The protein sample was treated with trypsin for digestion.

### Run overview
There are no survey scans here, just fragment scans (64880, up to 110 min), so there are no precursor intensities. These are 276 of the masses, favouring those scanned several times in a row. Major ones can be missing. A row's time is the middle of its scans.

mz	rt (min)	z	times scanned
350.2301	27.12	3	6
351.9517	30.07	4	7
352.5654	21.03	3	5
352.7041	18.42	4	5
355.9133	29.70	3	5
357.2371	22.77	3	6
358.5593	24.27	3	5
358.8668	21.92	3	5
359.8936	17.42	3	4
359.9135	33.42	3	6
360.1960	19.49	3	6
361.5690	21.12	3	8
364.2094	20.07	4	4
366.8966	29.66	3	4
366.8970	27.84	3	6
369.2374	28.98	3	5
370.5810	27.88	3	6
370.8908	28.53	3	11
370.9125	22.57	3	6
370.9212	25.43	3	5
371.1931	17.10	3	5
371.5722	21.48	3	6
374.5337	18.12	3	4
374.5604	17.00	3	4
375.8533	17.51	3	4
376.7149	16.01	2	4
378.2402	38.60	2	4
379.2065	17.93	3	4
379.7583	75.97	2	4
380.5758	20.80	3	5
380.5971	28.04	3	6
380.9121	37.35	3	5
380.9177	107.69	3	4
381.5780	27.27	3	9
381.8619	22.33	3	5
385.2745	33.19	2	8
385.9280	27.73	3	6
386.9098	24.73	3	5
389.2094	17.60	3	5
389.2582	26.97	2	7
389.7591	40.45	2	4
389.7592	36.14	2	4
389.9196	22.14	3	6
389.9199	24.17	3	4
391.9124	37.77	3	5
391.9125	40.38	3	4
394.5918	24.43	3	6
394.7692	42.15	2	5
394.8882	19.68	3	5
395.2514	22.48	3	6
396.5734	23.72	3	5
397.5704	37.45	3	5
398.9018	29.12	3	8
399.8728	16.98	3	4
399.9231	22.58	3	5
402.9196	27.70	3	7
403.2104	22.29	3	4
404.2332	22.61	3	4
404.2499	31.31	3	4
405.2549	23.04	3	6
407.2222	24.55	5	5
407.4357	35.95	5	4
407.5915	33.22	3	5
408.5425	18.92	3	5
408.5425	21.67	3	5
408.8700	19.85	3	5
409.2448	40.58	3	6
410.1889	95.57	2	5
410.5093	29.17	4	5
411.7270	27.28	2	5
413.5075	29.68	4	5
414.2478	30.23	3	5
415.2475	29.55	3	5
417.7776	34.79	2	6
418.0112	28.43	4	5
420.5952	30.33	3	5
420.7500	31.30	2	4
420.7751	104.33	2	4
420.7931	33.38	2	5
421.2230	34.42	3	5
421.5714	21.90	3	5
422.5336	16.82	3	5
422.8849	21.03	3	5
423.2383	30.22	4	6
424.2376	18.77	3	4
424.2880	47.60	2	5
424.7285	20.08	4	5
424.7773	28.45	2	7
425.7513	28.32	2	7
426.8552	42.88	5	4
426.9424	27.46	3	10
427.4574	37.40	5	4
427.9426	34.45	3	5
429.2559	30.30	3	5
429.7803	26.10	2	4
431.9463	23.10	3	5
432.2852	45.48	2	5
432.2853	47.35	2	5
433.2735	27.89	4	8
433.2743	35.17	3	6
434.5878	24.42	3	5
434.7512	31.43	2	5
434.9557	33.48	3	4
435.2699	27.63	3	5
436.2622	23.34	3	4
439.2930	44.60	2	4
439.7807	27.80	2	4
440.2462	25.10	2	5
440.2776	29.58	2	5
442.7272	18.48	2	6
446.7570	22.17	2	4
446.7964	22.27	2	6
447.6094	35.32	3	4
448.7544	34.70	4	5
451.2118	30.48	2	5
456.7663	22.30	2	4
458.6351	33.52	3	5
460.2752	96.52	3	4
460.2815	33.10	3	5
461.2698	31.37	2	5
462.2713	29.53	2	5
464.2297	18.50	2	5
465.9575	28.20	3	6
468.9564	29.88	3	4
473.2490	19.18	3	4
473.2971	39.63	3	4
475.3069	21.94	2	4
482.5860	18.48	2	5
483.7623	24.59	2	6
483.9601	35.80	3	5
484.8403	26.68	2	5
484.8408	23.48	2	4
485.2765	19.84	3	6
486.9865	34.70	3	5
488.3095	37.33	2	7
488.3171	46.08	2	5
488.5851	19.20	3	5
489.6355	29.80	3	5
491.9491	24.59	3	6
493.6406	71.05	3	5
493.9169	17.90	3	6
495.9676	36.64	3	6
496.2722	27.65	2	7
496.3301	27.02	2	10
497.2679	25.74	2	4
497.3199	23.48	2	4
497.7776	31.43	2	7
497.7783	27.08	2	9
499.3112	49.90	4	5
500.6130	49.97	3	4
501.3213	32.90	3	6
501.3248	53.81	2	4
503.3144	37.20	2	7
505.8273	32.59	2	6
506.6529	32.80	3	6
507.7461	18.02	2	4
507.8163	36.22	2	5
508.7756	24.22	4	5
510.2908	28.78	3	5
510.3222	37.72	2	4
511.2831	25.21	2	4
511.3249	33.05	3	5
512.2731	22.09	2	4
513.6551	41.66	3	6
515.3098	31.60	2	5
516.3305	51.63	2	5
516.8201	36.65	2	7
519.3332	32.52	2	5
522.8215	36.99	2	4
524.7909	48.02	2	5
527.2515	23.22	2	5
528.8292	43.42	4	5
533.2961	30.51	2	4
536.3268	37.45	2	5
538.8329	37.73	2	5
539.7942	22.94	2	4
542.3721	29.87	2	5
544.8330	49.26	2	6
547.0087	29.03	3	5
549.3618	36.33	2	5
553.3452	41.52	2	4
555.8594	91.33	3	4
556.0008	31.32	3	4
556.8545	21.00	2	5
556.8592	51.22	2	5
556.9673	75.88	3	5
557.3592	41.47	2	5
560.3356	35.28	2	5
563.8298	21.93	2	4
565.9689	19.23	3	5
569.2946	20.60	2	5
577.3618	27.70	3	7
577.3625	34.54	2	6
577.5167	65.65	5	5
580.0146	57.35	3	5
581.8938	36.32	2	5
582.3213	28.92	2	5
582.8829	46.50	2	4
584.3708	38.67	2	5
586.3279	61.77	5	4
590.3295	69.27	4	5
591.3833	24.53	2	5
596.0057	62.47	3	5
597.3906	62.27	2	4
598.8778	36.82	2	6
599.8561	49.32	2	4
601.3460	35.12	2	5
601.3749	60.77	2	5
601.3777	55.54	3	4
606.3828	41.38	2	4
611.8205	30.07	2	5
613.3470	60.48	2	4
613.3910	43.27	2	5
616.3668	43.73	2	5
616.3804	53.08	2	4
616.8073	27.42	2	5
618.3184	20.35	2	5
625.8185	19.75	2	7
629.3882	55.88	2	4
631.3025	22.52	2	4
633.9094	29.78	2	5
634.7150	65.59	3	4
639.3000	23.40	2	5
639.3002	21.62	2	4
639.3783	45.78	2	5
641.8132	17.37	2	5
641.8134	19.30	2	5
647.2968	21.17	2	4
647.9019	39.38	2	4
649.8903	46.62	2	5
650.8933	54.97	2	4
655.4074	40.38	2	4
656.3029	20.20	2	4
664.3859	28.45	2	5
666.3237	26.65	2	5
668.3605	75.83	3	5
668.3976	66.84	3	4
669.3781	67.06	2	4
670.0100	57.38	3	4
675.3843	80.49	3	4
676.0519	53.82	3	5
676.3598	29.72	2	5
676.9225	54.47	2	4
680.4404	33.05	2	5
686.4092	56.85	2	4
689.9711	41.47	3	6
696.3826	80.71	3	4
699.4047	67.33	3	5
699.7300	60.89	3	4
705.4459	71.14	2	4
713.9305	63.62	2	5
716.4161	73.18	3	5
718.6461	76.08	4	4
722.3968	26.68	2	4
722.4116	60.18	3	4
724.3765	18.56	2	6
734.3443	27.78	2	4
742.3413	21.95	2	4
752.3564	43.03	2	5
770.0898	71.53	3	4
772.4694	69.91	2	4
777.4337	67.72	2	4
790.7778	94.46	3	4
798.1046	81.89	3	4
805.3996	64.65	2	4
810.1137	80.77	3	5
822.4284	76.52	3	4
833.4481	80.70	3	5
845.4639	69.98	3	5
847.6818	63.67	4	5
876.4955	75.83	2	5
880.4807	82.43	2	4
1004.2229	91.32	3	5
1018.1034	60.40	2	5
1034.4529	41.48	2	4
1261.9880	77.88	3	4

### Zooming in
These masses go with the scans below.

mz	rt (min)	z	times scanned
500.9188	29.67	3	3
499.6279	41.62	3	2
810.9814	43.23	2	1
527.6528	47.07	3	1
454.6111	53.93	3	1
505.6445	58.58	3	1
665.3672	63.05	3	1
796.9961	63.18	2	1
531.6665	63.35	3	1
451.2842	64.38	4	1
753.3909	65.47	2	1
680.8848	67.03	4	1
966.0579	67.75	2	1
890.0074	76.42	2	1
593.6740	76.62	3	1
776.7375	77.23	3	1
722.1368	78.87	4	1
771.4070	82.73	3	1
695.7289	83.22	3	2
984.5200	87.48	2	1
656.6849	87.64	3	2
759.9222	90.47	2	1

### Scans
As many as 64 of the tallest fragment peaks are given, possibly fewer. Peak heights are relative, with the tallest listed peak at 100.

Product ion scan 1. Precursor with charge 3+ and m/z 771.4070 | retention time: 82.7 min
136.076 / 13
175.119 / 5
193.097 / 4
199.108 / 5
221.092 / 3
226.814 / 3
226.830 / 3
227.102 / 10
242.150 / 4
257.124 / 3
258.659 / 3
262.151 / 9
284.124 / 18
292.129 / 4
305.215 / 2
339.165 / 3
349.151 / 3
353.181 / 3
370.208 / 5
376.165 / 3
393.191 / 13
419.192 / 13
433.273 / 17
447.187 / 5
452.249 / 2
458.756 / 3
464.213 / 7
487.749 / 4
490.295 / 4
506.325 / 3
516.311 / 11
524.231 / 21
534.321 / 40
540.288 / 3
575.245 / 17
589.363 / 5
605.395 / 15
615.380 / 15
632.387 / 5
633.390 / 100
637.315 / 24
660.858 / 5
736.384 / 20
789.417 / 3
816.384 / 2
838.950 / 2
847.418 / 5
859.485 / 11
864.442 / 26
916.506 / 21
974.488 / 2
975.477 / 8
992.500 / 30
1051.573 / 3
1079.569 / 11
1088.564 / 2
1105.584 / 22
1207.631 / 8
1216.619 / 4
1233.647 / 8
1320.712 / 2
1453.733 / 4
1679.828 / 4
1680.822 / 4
Fragment annotation: 633.390 -> b(3), 534.321 -> b(2), 992.500 -> y(8), 864.442 -> y(7), 637.315 -> y(5), 1105.584 -> y(9), 524.231 -> y(4), 916.506 -> b(6), 736.384 -> y(6), 284.124 -> internal-PEG, 575.245 -> internal-PEGYQ, 433.273 -> b(1), 615.380 -> b(3)-H2O, 605.395 -> a(3), 136.076 -> Y immonium, 393.191 -> y(3), 859.485 -> b(5), 1079.569 -> b(7), 516.311 -> b(2)-H2O, 227.102 -> internal-PE, 262.151 -> y(2), 1207.631 -> b(8), 1233.647 -> y(10), 975.477 -> y(8)-NH3, 175.119 -> y(1), 199.108 -> internal-PE-CO, 447.187 -> internal-PEGY, 847.418 -> y(7)-NH3, 370.208 -> internal-QLQ, 1680.822 -> y(14) iso1, 1453.733 -> y(12), 242.150 -> internal-QL, 1216.619 -> y(10)-NH3, 1679.828 -> y(14), 193.097 -> internal-GY-CO, 292.129 -> internal-YQ, 487.749 -> y(8)-H2O 2+, 376.165 -> y(3)-NH3, 349.151 -> internal-GYQ, 1051.573 -> a(7), 506.325 -> a(2), 221.092 -> internal-GY, 257.124 -> internal-QQ, 1320.712 -> b(9), 974.488 -> y(8)-H2O, 1088.564 -> y(9)-NH3, 305.215 -> tag ion
ID: [TMTpro]-QTVPEGYQLQQVLMMSR
Conf.: 99%

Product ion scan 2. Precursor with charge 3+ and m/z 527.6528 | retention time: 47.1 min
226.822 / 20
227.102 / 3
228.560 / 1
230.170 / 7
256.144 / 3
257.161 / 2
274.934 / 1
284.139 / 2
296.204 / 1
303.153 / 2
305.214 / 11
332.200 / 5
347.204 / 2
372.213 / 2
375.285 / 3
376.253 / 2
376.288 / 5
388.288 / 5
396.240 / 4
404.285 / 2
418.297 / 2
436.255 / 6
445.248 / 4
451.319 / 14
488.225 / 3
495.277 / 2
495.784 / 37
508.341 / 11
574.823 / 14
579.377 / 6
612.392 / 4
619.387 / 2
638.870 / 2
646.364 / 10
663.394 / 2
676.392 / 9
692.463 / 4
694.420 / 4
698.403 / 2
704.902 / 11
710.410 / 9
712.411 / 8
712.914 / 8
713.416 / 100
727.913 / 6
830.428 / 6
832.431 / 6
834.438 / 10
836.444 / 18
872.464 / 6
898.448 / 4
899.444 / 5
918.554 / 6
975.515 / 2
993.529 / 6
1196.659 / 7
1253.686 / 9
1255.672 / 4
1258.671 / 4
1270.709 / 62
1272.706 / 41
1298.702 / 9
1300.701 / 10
Fragment annotation: 451.319 -> y(1), 305.214 -> tag ion, 646.364 -> b(3)-NH3, 918.554 -> y(5), 579.377 -> y(2), 436.255 -> b(1), 872.464 -> b(5)-NH3, 332.200 -> b(3) 2+, 692.463 -> y(3), 445.248 -> b(5) 2+, 663.394 -> b(3), 372.213 -> b(4)-NH3 2+
ID: [TMTpro]-MARPEIQK[TMTpro]
Conf.: 90%

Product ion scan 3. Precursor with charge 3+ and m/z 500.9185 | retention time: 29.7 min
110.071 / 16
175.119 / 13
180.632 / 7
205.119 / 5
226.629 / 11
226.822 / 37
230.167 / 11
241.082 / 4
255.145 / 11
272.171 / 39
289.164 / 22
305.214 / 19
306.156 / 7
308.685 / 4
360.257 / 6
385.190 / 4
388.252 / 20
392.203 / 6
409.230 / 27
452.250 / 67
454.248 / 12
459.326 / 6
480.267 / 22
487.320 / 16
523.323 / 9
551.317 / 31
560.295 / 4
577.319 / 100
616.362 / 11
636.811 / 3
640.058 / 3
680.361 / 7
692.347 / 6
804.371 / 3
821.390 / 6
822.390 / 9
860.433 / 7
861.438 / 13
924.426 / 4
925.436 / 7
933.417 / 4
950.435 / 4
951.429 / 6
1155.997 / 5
Fragment annotation: 577.319 -> y(5), 452.250 -> b(1), 272.171 -> y(2), 551.317 -> b(2), 409.230 -> y(3), 289.164 -> y(5) 2+, 480.267 -> y(4), 305.214 -> tag ion, 487.320 -> b(2)-CH4SO, 110.071 -> H immonium, 175.119 -> y(1), 616.362 -> b(3)-CH4SO, 255.145 -> y(2)-NH3, 523.323 -> a(2), 680.361 -> b(3), 860.433 -> b(5)-CH4SO, 306.156 -> internal-PAH, 821.390 -> y(7), 692.347 -> y(6), 392.203 -> y(3)-NH3, 205.119 -> y(3) 2+, 950.435 -> y(8), 560.295 -> y(5)-NH3, 924.426 -> b(5)
ID: [TMTpro]-M[Oxidation]VEEDPAHPR
Conf.: 99%

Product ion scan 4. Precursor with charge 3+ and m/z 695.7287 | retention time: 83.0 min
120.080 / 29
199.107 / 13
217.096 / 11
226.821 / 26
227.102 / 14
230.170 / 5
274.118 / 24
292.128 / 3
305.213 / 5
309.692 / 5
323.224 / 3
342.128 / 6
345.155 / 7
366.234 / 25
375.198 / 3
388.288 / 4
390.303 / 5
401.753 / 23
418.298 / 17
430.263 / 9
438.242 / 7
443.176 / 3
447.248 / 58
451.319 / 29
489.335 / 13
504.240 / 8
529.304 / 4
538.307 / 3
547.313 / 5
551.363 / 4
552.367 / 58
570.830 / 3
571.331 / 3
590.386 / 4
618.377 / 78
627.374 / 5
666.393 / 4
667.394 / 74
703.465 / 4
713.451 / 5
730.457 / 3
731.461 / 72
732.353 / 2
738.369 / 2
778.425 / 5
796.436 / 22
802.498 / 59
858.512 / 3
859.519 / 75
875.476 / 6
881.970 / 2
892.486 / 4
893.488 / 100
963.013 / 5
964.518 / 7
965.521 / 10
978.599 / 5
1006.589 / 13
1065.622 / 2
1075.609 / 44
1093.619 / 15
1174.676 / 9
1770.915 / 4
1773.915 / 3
Fragment annotation: 893.488 -> y(5), 618.377 -> b(3), 859.519 -> b(6), 667.394 -> y(3), 731.461 -> b(4), 802.498 -> b(5), 447.248 -> y(5) 2+, 552.367 -> y(2), 1075.609 -> b(8)-H2O, 451.319 -> y(1), 120.080 -> F immonium, 274.118 -> internal-GFS-H2O, 796.436 -> y(4), 418.298 -> b(1), 1093.619 -> b(8), 227.102 -> internal-PE, 199.107 -> internal-PE-CO, 489.335 -> b(2), 1006.589 -> b(7), 1174.676 -> b(9)-H2O, 438.242 -> y(5)-H2O 2+, 342.128 -> internal-PEN[Deamidated], 875.476 -> y(5)-H2O, 390.303 -> a(1), 778.425 -> y(4)-H2O, 305.213 -> tag ion, 713.451 -> b(4)-H2O, 590.386 -> a(3), 703.465 -> a(4), 443.176 -> internal-PEN[Deamidated]T, 292.128 -> internal-GFS, 1065.622 -> a(8)
ID: [TMTpro]-IAELAGFSVPEN[Deamidated]TK[TMTpro]
Conf.: 99%

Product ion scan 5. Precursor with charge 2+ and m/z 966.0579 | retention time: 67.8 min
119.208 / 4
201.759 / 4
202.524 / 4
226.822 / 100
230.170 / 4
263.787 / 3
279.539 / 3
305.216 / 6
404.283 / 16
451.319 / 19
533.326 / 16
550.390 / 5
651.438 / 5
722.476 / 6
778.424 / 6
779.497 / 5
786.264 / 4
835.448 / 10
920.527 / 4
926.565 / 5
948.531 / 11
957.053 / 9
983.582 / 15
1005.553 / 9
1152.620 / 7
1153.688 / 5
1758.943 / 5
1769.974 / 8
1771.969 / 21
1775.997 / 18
Fragment annotation: 451.319 -> y(1), 533.326 -> b(2), 404.283 -> b(1), 983.582 -> y(7), 948.531 -> b(7), 835.448 -> b(6), 957.053 -> p-H2O 2+, 1005.553 -> b(8), 1152.620 -> b(9), 778.424 -> b(5), 305.216 -> tag ion, 722.476 -> y(4), 550.390 -> y(2), 779.497 -> y(5), 926.565 -> y(6), 651.438 -> y(3), 1153.688 -> y(9)
ID: [TMTpro]-VETGSGIGFGATVK[TMTpro]
Conf.: 99%

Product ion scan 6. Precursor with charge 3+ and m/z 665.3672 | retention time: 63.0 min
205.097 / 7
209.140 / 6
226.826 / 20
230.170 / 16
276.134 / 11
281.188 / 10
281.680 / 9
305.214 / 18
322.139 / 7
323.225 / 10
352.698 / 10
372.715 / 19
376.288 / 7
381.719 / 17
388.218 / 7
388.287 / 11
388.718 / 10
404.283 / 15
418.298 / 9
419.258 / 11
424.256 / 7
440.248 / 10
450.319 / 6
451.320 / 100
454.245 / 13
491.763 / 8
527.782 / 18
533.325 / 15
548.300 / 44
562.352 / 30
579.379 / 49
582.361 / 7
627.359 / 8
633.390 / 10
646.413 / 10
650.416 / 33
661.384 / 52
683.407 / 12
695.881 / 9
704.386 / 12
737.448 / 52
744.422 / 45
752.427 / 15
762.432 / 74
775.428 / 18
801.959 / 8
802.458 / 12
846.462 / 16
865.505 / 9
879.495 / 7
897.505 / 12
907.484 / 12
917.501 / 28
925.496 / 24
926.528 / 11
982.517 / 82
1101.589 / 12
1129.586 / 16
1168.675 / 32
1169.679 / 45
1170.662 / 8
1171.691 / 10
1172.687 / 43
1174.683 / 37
Fragment annotation: 451.320 -> y(1), 982.517 -> b(6), 762.432 -> b(4), 737.448 -> y(4), 661.384 -> b(3), 579.379 -> y(2), 744.422 -> b(4)-H2O, 548.300 -> b(2), 650.416 -> y(3), 562.352 -> y(2)-NH3, 925.496 -> b(5), 305.214 -> tag ion, 1129.586 -> b(7), 907.484 -> b(5)-H2O, 1101.589 -> a(7), 897.505 -> a(5), 276.134 -> internal-FQ, 419.258 -> b(1), 633.390 -> a(3), 281.680 -> y(2)-NH3 2+, 865.505 -> y(5), 205.097 -> internal-GF, 424.256 -> y(5)-H2O 2+, 322.139 -> internal-TYG
ID: [TMTpro]-NELTYGFQSAQK[TMTpro]
Conf.: 99%

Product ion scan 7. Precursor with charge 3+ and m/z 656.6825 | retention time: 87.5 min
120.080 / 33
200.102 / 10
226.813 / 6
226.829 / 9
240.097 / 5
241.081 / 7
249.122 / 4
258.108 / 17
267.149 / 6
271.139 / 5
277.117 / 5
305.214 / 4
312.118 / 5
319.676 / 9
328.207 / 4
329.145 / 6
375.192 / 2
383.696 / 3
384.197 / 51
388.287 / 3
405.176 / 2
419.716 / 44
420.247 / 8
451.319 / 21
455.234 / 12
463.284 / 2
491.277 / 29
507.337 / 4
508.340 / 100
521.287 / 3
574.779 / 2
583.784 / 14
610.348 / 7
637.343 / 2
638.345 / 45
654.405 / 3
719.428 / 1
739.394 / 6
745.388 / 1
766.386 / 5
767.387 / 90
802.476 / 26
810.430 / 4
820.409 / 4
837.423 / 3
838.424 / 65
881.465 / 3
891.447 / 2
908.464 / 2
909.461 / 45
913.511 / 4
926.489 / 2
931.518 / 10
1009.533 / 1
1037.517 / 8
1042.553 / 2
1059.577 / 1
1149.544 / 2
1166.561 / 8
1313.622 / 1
Fragment annotation: 508.340 -> y(2), 767.387 -> b(4), 838.424 -> b(5), 909.461 -> b(6), 638.345 -> b(3), 120.080 -> F immonium, 491.277 -> b(2), 802.476 -> y(4), 451.319 -> y(1), 258.108 -> internal-QE, 200.102 -> internal-AQ, 931.518 -> y(5), 1166.561 -> b(8), 1037.517 -> b(7), 610.348 -> a(3), 739.394 -> a(4), 329.145 -> internal-AQE, 277.117 -> internal-FE, 240.097 -> internal-QE-H2O, 766.386 -> y(11)-NH3 2+, 271.139 -> internal-AAQ, 305.214 -> tag ion, 328.207 -> y(3) 2+, 810.430 -> a(5), 913.511 -> y(5)-H2O, 820.409 -> b(5)-H2O, 249.122 -> internal-FE-CO, 881.465 -> a(6), 521.287 -> y(6)-H2O 2+, 891.447 -> b(6)-H2O, 463.284 -> a(2), 405.176 -> internal-QEF, 1042.553 -> y(6)-NH3, 1149.544 -> b(8)-NH3, 1059.577 -> y(6), 1313.622 -> b(9)
ID: [TMTpro]-DAFEAAQEFFGK[TMTpro]
Conf.: 99%

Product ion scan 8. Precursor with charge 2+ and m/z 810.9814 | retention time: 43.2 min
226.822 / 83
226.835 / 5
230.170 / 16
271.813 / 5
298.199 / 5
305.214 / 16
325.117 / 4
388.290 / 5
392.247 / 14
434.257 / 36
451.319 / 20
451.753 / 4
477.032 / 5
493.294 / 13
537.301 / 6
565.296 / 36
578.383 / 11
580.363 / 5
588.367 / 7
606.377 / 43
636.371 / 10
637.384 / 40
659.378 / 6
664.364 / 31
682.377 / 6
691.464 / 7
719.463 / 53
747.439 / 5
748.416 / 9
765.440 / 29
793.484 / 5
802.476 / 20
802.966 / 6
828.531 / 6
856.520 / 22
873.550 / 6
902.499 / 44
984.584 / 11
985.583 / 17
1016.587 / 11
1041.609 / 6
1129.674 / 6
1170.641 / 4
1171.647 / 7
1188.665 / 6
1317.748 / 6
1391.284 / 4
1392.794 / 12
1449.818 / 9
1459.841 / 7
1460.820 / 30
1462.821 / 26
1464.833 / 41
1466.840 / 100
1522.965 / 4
Fragment annotation: 719.463 -> b(4), 902.499 -> y(5), 606.377 -> b(3), 637.384 -> y(3), 765.440 -> y(4), 856.520 -> b(5), 802.476 -> p-NH3 2+, 451.319 -> y(1), 305.214 -> tag ion, 392.247 -> b(1), 493.294 -> b(2), 578.383 -> a(3), 984.584 -> b(6), 748.416 -> y(4)-NH3, 588.367 -> b(3)-H2O, 691.464 -> a(4), 828.531 -> a(5), 1041.609 -> b(7), 580.363 -> y(2), 747.439 -> y(4)-H2O, 451.753 -> y(5) 2+, 1170.641 -> b(8)
ID: [TMTpro]-STLIHQGEK[TMTpro]
Conf.: 99%

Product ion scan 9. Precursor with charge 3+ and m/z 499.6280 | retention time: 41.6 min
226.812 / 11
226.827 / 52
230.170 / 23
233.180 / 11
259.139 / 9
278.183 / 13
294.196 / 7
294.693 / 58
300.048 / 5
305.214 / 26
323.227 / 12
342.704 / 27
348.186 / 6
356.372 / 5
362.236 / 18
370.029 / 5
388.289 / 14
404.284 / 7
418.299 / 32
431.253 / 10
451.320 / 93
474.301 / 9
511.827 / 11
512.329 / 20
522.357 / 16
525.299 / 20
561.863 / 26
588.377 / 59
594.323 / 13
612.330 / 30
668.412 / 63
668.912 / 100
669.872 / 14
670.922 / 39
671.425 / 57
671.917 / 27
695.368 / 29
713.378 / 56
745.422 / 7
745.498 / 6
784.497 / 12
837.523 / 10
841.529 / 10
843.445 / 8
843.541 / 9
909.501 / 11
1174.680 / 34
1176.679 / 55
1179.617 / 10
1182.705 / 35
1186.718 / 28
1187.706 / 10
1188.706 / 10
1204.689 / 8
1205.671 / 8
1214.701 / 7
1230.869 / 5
Fragment annotation: 451.320 -> y(1), 588.377 -> y(2), 294.693 -> y(2) 2+, 713.378 -> b(4), 612.330 -> b(3), 695.368 -> b(4)-H2O, 305.214 -> tag ion, 525.299 -> b(2), 362.236 -> b(1), 594.323 -> b(3)-H2O, 784.497 -> y(4), 909.501 -> b(6)
ID: [TMTpro]-GYSTPVHK[TMTpro]
Conf.: 99%

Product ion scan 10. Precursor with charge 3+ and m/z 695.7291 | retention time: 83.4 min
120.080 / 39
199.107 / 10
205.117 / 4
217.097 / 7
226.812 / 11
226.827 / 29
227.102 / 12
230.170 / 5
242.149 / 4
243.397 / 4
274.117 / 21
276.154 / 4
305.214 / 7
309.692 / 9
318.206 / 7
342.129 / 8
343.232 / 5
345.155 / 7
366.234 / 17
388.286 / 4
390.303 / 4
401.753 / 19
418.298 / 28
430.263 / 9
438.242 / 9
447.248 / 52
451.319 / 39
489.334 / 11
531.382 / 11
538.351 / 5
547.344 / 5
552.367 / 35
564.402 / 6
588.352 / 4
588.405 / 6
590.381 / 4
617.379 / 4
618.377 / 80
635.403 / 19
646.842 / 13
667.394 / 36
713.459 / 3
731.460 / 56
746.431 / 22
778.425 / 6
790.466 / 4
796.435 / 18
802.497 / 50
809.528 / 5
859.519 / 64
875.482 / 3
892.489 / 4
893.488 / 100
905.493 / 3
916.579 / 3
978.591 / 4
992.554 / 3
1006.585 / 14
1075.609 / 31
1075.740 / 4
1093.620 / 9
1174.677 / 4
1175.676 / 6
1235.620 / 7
The same precursor as scan 4 and at about the same time. Shared peaks include that scan's b(7), b(8), y(1), y(2), y(3), y(4), y(5) and y(5) 2+.
Fragment annotation: 893.488 -> y(5), 618.377 -> b(3), 859.519 -> b(6), 731.460 -> b(4), 447.248 -> y(5) 2+, 802.497 -> b(5), 451.319 -> y(1), 120.080 -> F immonium, 667.394 -> y(3), 552.367 -> y(2), 1075.609 -> b(8)-H2O, 418.298 -> b(1), 796.435 -> y(4), 1006.585 -> b(7), 227.102 -> internal-PE, 489.334 -> b(2), 199.107 -> internal-PE-CO, 438.242 -> y(5)-H2O 2+, 1093.620 -> b(8), 342.129 -> internal-PEN[Deamidated], 305.214 -> tag ion, 778.425 -> y(4)-H2O, 1174.677 -> b(9)-H2O, 242.149 -> internal-LAG, 978.591 -> a(7), 390.303 -> a(1), 590.381 -> a(3), 875.482 -> y(5)-H2O, 992.554 -> y(6)
ID: [TMTpro]-IAELAGFSVPEN[Deamidated]TK[TMTpro]
Conf.: 99%

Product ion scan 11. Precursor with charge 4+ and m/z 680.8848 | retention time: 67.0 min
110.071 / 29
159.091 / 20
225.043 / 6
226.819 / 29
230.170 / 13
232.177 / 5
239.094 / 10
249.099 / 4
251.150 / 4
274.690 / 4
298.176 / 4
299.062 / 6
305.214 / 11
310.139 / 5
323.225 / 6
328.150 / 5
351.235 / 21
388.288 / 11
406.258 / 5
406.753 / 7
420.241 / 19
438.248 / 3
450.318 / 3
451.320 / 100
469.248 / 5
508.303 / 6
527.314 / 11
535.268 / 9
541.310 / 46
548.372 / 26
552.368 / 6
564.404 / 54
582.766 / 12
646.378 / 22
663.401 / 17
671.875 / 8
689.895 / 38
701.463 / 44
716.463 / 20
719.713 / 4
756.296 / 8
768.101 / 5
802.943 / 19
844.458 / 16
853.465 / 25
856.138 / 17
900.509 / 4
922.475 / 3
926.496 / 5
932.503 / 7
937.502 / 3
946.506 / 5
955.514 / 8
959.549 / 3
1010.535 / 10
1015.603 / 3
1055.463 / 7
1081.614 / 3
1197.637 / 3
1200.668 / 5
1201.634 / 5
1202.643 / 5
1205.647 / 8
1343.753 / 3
Fragment annotation: 451.320 -> y(1), 564.404 -> y(2), 541.310 -> b(4) 2+, 701.463 -> y(3), 689.895 -> b(7) 2+, 110.071 -> H immonium, 853.465 -> b(10) 2+, 646.378 -> b(6) 2+, 351.235 -> y(3) 2+, 159.091 -> W immonium, 420.241 -> b(1), 802.943 -> b(9) 2+, 844.458 -> b(10)-H2O 2+, 305.214 -> tag ion, 1010.535 -> b(12) 2+, 535.268 -> b(2), 671.875 -> y(8) 2+, 406.753 -> y(4)-NH3 2+, 508.303 -> y(5) 2+, 328.150 -> internal-PET, 946.506 -> b(11) 2+, 310.139 -> internal-PET-H2O, 251.150 -> internal-HL, 298.176 -> internal-PLS, 719.713 -> b(13) 3+, 1015.603 -> y(5), 1081.614 -> b(4), 937.502 -> b(11)-H2O 2+
ID: [TMTpro]-N[Deamidated]DNK[TMTpro]PLSPETWQHLK[TMTpro]
Conf.: 99%

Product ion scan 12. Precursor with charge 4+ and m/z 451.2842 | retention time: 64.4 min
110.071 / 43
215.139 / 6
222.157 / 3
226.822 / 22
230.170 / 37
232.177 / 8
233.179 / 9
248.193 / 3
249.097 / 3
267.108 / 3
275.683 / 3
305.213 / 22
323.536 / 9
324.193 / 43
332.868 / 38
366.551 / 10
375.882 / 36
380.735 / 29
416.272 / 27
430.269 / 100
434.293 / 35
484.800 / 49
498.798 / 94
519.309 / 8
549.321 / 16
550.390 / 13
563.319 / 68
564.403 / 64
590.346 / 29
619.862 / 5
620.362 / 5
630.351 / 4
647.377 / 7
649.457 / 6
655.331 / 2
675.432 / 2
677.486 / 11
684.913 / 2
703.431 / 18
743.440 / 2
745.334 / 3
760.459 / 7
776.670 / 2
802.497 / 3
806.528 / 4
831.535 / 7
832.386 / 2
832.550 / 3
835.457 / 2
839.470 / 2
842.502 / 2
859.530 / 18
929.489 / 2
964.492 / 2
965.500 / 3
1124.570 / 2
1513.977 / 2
Fragment annotation: 430.269 -> b(5) 2+, 498.798 -> b(6) 2+, 563.319 -> b(7) 2+, 564.403 -> y(2), 324.193 -> b(3) 2+, 110.071 -> H immonium, 332.868 -> b(6) 3+, 375.882 -> b(7) 3+, 434.293 -> y(1)-NH3, 380.735 -> b(4) 2+, 305.213 -> tag ion, 859.530 -> b(5), 677.486 -> y(3), 760.459 -> b(4), 647.377 -> b(3), 831.535 -> a(5), 620.362 -> b(8) 2+ iso1, 619.862 -> b(8) 2+, 806.528 -> y(4), 630.351 -> b(3)-NH3, 249.097 -> internal-HE-H2O, 267.108 -> internal-HE, 743.440 -> b(4)-NH3, 842.502 -> b(5)-NH3
ID: [TMTpro]-RADLVHEILK[TMTpro]
Conf.: 99%

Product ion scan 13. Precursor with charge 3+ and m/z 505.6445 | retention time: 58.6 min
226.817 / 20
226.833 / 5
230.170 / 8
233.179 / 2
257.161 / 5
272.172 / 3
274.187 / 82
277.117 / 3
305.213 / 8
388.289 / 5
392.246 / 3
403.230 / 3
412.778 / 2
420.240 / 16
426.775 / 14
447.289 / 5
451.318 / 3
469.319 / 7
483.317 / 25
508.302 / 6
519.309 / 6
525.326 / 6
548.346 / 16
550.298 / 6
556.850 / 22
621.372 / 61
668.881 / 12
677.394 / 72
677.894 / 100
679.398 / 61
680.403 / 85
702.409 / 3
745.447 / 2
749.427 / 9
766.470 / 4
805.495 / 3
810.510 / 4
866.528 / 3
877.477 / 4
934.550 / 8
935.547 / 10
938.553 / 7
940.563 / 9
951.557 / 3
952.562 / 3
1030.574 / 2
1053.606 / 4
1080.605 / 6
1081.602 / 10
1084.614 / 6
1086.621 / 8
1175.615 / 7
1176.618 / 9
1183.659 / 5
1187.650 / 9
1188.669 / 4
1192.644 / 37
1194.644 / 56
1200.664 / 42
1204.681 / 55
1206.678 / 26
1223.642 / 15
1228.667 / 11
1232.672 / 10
Fragment annotation: 274.187 -> y(2), 621.372 -> b(5) 2+, 483.317 -> b(3) 2+, 556.850 -> b(4) 2+, 420.240 -> b(1), 548.346 -> y(6) 2+, 426.775 -> b(2) 2+, 305.213 -> tag ion, 550.298 -> y(4), 257.161 -> y(2)-NH3, 403.230 -> y(3), 392.246 -> a(1)
ID: [TMTpro]-DK[TMTpro]IFEVR
Conf.: 98%

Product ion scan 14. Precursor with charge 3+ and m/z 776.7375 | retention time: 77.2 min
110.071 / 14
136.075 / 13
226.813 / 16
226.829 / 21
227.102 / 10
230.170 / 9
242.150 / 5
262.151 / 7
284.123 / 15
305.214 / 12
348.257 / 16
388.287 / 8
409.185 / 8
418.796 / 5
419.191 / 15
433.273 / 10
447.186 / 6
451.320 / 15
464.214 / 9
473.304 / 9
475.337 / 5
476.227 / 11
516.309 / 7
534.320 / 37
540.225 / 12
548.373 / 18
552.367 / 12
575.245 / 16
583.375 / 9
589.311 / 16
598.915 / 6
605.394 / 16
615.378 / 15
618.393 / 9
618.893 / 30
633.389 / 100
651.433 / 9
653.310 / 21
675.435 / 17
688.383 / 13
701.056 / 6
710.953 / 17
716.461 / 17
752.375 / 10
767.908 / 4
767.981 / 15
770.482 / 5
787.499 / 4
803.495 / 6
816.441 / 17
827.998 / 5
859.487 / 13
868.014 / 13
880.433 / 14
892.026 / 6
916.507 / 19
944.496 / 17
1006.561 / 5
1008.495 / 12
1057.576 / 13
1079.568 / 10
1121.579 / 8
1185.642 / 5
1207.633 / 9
Compared with scan 1, this peptide measures about 15.99 Da heavier. The peaks in common include that scan's b(1), b(2), b(3), b(5), b(6), b(7), b(8) and y(2). Shifted by that mass: that scan's y(3) to 409.185, y(4) to 540.225, y(5) to 653.310, y(6) to 752.375, y(7) to 880.433.
Fragment annotation: 633.389 -> b(3), 534.320 -> b(2), 653.310 -> y(5), 916.507 -> b(6), 944.496 -> y(8)-CH4SO, 816.441 -> y(7)-CH4SO, 605.394 -> a(3), 575.245 -> internal-PEGYQ, 589.311 -> y(5)-CH4SO, 615.378 -> b(3)-H2O, 284.123 -> internal-PEG, 880.433 -> y(7), 859.487 -> b(5), 136.075 -> Y immonium, 1057.576 -> y(9)-CH4SO, 688.383 -> y(6)-CH4SO, 540.225 -> y(4), 305.214 -> tag ion, 1008.495 -> y(8), 476.227 -> y(4)-CH4SO, 433.273 -> b(1), 1079.568 -> b(7), 752.375 -> y(6), 1207.633 -> b(8), 1121.579 -> y(9), 409.185 -> y(3), 516.309 -> b(2)-H2O, 262.151 -> y(2), 447.186 -> internal-PEGY, 1185.642 -> y(10)-CH4SO
ID: [TMTpro]-QTVPEGYQLQQVLMM[Oxidation]SR
Conf.: 95%

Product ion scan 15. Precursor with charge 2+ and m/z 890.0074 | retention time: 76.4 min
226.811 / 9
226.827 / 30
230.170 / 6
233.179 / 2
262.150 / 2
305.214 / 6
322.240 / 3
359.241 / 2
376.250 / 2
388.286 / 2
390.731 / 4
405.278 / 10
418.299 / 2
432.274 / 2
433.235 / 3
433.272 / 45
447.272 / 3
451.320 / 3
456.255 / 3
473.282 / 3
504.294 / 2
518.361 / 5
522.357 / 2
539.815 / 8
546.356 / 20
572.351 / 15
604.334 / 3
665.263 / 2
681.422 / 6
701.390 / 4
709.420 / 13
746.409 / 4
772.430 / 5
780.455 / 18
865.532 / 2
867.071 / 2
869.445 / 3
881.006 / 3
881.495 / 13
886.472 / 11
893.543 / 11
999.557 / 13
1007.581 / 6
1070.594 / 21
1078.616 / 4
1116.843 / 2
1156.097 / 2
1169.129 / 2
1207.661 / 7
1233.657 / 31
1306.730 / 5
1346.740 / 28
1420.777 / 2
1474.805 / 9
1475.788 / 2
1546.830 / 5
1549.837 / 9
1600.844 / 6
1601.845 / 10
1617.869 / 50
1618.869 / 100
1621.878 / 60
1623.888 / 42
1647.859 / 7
Fragment annotation: 433.272 -> b(1), 1233.657 -> y(11), 1346.740 -> y(12), 1070.594 -> y(10), 546.356 -> b(2), 780.455 -> b(4), 572.351 -> y(5), 709.420 -> b(3), 999.557 -> y(9), 881.495 -> p-NH3 2+, 893.543 -> b(5), 886.472 -> y(8), 405.278 -> a(1), 1207.661 -> b(8), 305.214 -> tag ion, 681.422 -> a(3), 1007.581 -> b(6), 772.430 -> y(7), 1306.730 -> b(9), 518.361 -> a(2), 1078.616 -> b(7), 701.390 -> y(6), 456.255 -> y(4)-NH3, 881.006 -> p-H2O 2+, 869.445 -> y(8)-NH3, 473.282 -> y(4), 1420.777 -> b(10), 359.241 -> y(3)
ID: [TMTpro]-QIYALNAEVNALR
Conf.: 99%

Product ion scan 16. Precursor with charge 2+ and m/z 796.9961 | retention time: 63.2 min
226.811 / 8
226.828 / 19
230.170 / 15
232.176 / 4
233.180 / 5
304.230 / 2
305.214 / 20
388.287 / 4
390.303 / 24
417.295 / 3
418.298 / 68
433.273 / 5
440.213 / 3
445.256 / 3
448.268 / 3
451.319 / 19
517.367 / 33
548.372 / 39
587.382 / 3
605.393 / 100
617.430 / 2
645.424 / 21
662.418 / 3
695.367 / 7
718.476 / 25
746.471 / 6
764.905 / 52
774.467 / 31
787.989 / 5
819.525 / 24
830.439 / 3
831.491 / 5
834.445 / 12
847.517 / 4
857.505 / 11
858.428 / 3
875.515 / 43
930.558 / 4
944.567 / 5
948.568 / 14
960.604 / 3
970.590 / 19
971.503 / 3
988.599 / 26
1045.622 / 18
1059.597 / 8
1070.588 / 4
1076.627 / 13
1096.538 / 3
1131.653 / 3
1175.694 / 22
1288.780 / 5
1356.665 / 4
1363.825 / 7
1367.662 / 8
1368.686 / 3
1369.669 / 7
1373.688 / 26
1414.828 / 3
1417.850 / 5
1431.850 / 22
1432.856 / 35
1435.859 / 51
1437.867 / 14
Fragment annotation: 605.393 -> y(3), 418.298 -> b(1), 875.515 -> b(5), 548.372 -> y(2), 517.367 -> b(2), 774.467 -> b(4), 988.599 -> b(6), 718.476 -> y(4), 819.525 -> y(5), 390.303 -> a(1), 1175.694 -> y(8), 645.424 -> b(3), 305.214 -> tag ion, 970.590 -> b(6)-H2O, 451.319 -> y(1), 1045.622 -> b(7), 948.568 -> y(6), 1076.627 -> y(7), 857.505 -> b(5)-H2O, 1059.597 -> y(7)-NH3, 746.471 -> a(4), 787.989 -> p-H2O 2+, 847.517 -> a(5), 930.558 -> y(6)-H2O, 960.604 -> a(6), 587.382 -> y(3)-H2O, 617.430 -> a(3)
ID: [TMTpro]-IVQETIGPK[TMTpro]
Conf.: 99%

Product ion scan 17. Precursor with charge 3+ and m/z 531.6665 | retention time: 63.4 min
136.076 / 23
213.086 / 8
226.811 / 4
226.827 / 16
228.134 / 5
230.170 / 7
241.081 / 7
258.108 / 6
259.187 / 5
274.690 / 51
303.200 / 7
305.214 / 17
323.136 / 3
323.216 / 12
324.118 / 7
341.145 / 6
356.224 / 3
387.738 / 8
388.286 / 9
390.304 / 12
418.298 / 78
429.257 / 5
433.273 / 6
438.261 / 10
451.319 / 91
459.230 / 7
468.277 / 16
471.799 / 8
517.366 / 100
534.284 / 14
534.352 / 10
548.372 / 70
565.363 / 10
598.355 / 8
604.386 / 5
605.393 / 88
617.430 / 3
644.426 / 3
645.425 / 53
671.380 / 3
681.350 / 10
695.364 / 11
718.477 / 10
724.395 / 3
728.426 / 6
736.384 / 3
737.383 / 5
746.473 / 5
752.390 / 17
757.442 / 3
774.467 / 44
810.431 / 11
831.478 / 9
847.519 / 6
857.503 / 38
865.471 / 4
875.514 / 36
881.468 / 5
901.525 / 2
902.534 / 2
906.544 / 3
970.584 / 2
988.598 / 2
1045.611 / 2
Same neutral mass as scan 16, at another charge and at about the same time. The peaks in common include scan 16's b(4), b(5), b(6), b(7), y(1), y(2), y(3) and y(4).
Fragment annotation: 517.366 -> b(2), 451.319 -> y(1), 605.393 -> y(3), 418.298 -> b(1), 548.372 -> y(2), 645.425 -> b(3), 274.690 -> y(2) 2+, 774.467 -> b(4), 857.503 -> b(5)-H2O, 875.514 -> b(5), 305.214 -> tag ion, 390.304 -> a(1), 718.477 -> y(4), 303.200 -> y(3) 2+, 258.108 -> internal-QE, 847.519 -> a(5), 228.134 -> internal-VQ, 746.473 -> a(4), 617.430 -> a(3), 757.442 -> b(4)-NH3, 970.584 -> b(6)-H2O, 1045.611 -> b(7), 988.598 -> b(6)
ID: [TMTpro]-IVQETIGPK[TMTpro]
Conf.: 99%

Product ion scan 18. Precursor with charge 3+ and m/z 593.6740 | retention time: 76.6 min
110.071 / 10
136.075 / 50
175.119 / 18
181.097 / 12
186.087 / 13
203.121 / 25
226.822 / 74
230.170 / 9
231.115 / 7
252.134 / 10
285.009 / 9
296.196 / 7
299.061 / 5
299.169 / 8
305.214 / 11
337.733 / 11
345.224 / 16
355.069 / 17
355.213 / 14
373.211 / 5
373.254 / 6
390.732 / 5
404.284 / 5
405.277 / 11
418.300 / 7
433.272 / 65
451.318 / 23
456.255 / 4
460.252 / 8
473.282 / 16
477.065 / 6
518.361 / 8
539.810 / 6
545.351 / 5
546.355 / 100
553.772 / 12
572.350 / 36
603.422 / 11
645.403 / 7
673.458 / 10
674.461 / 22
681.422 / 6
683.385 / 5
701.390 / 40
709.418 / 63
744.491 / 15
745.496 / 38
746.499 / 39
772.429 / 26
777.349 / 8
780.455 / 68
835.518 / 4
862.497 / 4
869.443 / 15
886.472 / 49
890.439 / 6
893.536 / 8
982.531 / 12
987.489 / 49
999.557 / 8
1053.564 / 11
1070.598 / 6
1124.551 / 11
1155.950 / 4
Same neutral mass as scan 15, in a different charge state and at about the same time. Shared peaks include that scan's b(5), y(4), y(5), y(6), y(7), y(8), y(9) and y(10).
Fragment annotation: 546.355 -> b(2), 780.455 -> b(4), 433.272 -> b(1), 709.418 -> b(3), 136.075 -> Y immonium, 886.472 -> y(8), 701.390 -> y(6), 572.350 -> y(5), 772.429 -> y(7), 175.119 -> y(1), 473.282 -> y(4), 869.443 -> y(8)-NH3, 186.087 -> internal-NA, 982.531 -> y(9)-NH3, 305.214 -> tag ion, 1053.564 -> y(10)-NH3, 405.277 -> a(1), 299.169 -> internal-ALN, 999.557 -> y(9), 893.536 -> b(5), 518.361 -> a(2), 1070.598 -> y(10), 681.422 -> a(3), 683.385 -> y(6)-H2O, 456.255 -> y(4)-NH3
ID: [TMTpro]-QIYALNAEVNALR
Conf.: 99%

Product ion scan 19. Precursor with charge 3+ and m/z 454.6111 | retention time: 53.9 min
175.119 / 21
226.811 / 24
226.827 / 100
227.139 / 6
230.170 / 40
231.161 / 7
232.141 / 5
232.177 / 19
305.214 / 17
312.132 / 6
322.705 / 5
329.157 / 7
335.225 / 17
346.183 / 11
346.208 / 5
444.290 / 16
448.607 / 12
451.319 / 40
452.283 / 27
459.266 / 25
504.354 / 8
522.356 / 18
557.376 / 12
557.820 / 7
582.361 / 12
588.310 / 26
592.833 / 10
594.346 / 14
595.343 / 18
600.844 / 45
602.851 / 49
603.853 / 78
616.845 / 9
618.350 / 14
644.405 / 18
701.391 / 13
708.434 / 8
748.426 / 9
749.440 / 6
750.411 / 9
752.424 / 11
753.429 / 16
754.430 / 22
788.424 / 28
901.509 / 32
Fragment annotation: 901.509 -> y(8), 788.424 -> y(7), 452.283 -> b(5) 2+, 588.310 -> y(5), 459.266 -> y(4), 175.119 -> y(1), 644.405 -> b(3)-NH3, 305.214 -> tag ion, 701.391 -> y(6), 448.607 -> p-H2O 3+, 557.376 -> b(2)-NH3, 346.183 -> y(3), 329.157 -> y(3)-NH3, 231.161 -> b(1) 2+, 322.705 -> b(3)-NH3 2+, 232.141 -> y(2)
ID: [TMTpro]-RLSLELNGR
Conf.: 99%

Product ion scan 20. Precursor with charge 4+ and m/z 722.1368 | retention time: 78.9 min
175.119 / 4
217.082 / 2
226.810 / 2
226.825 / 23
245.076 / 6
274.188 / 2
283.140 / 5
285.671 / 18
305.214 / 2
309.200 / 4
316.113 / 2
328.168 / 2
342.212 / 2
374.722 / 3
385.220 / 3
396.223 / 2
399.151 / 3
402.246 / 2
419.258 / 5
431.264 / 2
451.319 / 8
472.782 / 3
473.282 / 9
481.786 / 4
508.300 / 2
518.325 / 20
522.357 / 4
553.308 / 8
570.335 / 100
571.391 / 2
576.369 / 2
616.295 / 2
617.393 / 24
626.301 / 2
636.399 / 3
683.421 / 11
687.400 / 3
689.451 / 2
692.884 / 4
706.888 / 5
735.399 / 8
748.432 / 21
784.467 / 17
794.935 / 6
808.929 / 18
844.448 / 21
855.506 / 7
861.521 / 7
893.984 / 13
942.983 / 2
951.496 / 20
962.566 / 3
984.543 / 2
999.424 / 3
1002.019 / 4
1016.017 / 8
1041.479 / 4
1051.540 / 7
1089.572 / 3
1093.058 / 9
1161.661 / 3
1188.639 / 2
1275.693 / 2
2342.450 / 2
Fragment annotation: 570.335 -> y(5), 617.393 -> b(3), 844.448 -> b(13) 2+, 748.432 -> b(4), 518.325 -> b(2), 951.496 -> b(15) 2+, 808.929 -> b(12) 2+, 285.671 -> y(5) 2+, 784.467 -> y(7), 893.984 -> b(14) 2+, 683.421 -> y(6), 1093.058 -> b(18)-H2O 2+, 473.282 -> y(4), 735.399 -> b(11) 2+, 553.308 -> y(5)-NH3, 1016.017 -> b(16) 2+, 861.521 -> b(5), 855.506 -> y(8), 1051.540 -> b(17) 2+, 245.076 -> internal-DE, 706.888 -> b(10) 2+, 283.140 -> internal-PAN, 419.258 -> b(1), 175.119 -> y(1), 1161.661 -> b(8), 962.566 -> b(6), 385.220 -> y(3)-NH3, 342.212 -> y(6) 2+, 305.214 -> tag ion, 942.983 -> b(15)-NH3 2+, 1275.693 -> b(9), 396.223 -> internal-LPAN, 402.246 -> y(3), 984.543 -> y(9), 316.113 -> internal-DEA, 217.082 -> internal-DE-CO
ID: [TMTpro]-NVVMITAQNHGFAVDEATLPANLR
Conf.: 99%

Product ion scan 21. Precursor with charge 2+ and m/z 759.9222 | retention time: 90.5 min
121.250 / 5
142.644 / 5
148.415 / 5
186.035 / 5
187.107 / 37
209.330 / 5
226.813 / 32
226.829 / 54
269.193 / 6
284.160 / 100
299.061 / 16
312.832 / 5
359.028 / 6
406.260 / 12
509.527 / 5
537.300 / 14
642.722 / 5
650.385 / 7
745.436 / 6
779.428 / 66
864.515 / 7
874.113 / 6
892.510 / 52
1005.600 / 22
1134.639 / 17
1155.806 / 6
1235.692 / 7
Fragment annotation: 284.160 -> y(3), 779.428 -> b(4), 892.510 -> b(5), 187.107 -> y(2), 1005.600 -> b(6), 1134.639 -> b(7), 537.300 -> b(2), 406.260 -> b(1), 650.385 -> b(3), 864.515 -> a(5), 1235.692 -> b(8)
ID: [TMTpro]-TMLELLETPPA
Conf.: 99%

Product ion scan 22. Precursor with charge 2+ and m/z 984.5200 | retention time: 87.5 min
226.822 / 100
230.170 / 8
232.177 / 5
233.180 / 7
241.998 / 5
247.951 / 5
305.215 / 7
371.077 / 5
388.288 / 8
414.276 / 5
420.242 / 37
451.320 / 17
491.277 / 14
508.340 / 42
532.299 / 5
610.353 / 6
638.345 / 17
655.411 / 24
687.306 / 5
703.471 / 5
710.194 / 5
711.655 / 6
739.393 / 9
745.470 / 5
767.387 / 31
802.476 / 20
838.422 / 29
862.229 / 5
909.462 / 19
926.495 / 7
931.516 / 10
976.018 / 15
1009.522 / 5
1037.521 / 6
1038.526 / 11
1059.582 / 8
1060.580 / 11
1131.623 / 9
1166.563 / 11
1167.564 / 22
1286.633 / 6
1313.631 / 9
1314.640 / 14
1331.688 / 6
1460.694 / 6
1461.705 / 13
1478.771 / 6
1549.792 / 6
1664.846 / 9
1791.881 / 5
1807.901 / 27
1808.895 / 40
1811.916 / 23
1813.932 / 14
The same neutral mass as scan 7, at another charge and at about the same time. Shared peaks include scan 7's b(7), b(8), b(9), y(1), y(2), y(4), y(5) and y(6).
Fragment annotation: 508.340 -> y(2), 420.242 -> b(1), 767.387 -> b(4), 838.422 -> b(5), 655.411 -> y(3), 802.476 -> y(4), 909.462 -> b(6), 638.345 -> b(3), 451.320 -> y(1), 491.277 -> b(2), 1314.640 -> b(9) iso1, 1166.563 -> b(8), 1060.580 -> y(6) iso1, 931.516 -> y(5), 1313.631 -> b(9), 739.393 -> a(4), 1059.582 -> y(6), 305.215 -> tag ion, 1460.694 -> b(10), 1037.521 -> b(7), 610.353 -> a(3), 1009.522 -> a(7)
ID: [TMTpro]-DAFEAAQEFFGK[TMTpro]
Conf.: 99%

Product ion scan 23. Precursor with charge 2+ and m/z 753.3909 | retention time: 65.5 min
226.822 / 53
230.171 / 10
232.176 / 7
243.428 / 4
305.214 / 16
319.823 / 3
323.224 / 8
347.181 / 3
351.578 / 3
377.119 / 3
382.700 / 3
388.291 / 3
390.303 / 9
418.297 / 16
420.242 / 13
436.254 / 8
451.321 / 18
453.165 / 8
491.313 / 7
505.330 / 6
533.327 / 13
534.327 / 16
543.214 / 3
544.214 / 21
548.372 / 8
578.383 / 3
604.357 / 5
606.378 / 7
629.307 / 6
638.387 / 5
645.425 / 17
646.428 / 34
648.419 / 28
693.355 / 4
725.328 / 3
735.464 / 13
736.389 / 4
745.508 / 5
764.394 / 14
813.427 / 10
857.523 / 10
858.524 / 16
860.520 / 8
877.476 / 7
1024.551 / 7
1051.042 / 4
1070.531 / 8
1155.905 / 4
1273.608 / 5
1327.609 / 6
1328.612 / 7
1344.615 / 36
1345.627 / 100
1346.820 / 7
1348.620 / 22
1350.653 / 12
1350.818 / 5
Fragment annotation: 305.214 -> tag ion, 764.394 -> b(4), 813.427 -> y(7), 1070.531 -> y(9), 436.254 -> b(1), 877.476 -> b(5), 1024.551 -> b(6), 629.307 -> y(5), 693.355 -> b(3)
ID: [TMTpro]-MQEAIFYSGR
Conf.: 90%

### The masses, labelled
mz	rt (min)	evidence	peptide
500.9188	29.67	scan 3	[TMTpro]-M[Oxidation]VEEDPAHPR
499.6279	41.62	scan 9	[TMTpro]-GYSTPVHK[TMTpro]
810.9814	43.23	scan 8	[TMTpro]-STLIHQGEK[TMTpro]
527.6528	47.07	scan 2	[TMTpro]-MARPEIQK[TMTpro]
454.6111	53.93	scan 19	[TMTpro]-RLSLELNGR
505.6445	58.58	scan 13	[TMTpro]-DK[TMTpro]IFEVR
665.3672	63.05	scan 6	[TMTpro]-NELTYGFQSAQK[TMTpro]
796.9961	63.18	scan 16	[TMTpro]-IVQETIGPK[TMTpro]
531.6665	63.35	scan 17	[TMTpro]-IVQETIGPK[TMTpro]
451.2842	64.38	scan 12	[TMTpro]-RADLVHEILK[TMTpro]
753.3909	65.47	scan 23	[TMTpro]-MQEAIFYSGR
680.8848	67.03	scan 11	[TMTpro]-N[Deamidated]DNK[TMTpro]PLSPETWQHLK[TMTpro]
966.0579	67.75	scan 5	[TMTpro]-VETGSGIGFGATVK[TMTpro]
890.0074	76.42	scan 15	[TMTpro]-QIYALNAEVNALR
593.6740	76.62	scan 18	[TMTpro]-QIYALNAEVNALR
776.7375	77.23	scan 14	[TMTpro]-QTVPEGYQLQQVLMM[Oxidation]SR
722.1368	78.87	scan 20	[TMTpro]-NVVMITAQNHGFAVDEATLPANLR
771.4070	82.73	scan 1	[TMTpro]-QTVPEGYQLQQVLMMSR
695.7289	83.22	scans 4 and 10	[TMTpro]-IAELAGFSVPEN[Deamidated]TK[TMTpro]
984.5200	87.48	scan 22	[TMTpro]-DAFEAAQEFFGK[TMTpro]
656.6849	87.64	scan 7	[TMTpro]-DAFEAAQEFFGK[TMTpro]
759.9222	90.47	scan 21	[TMTpro]-TMLELLETPPA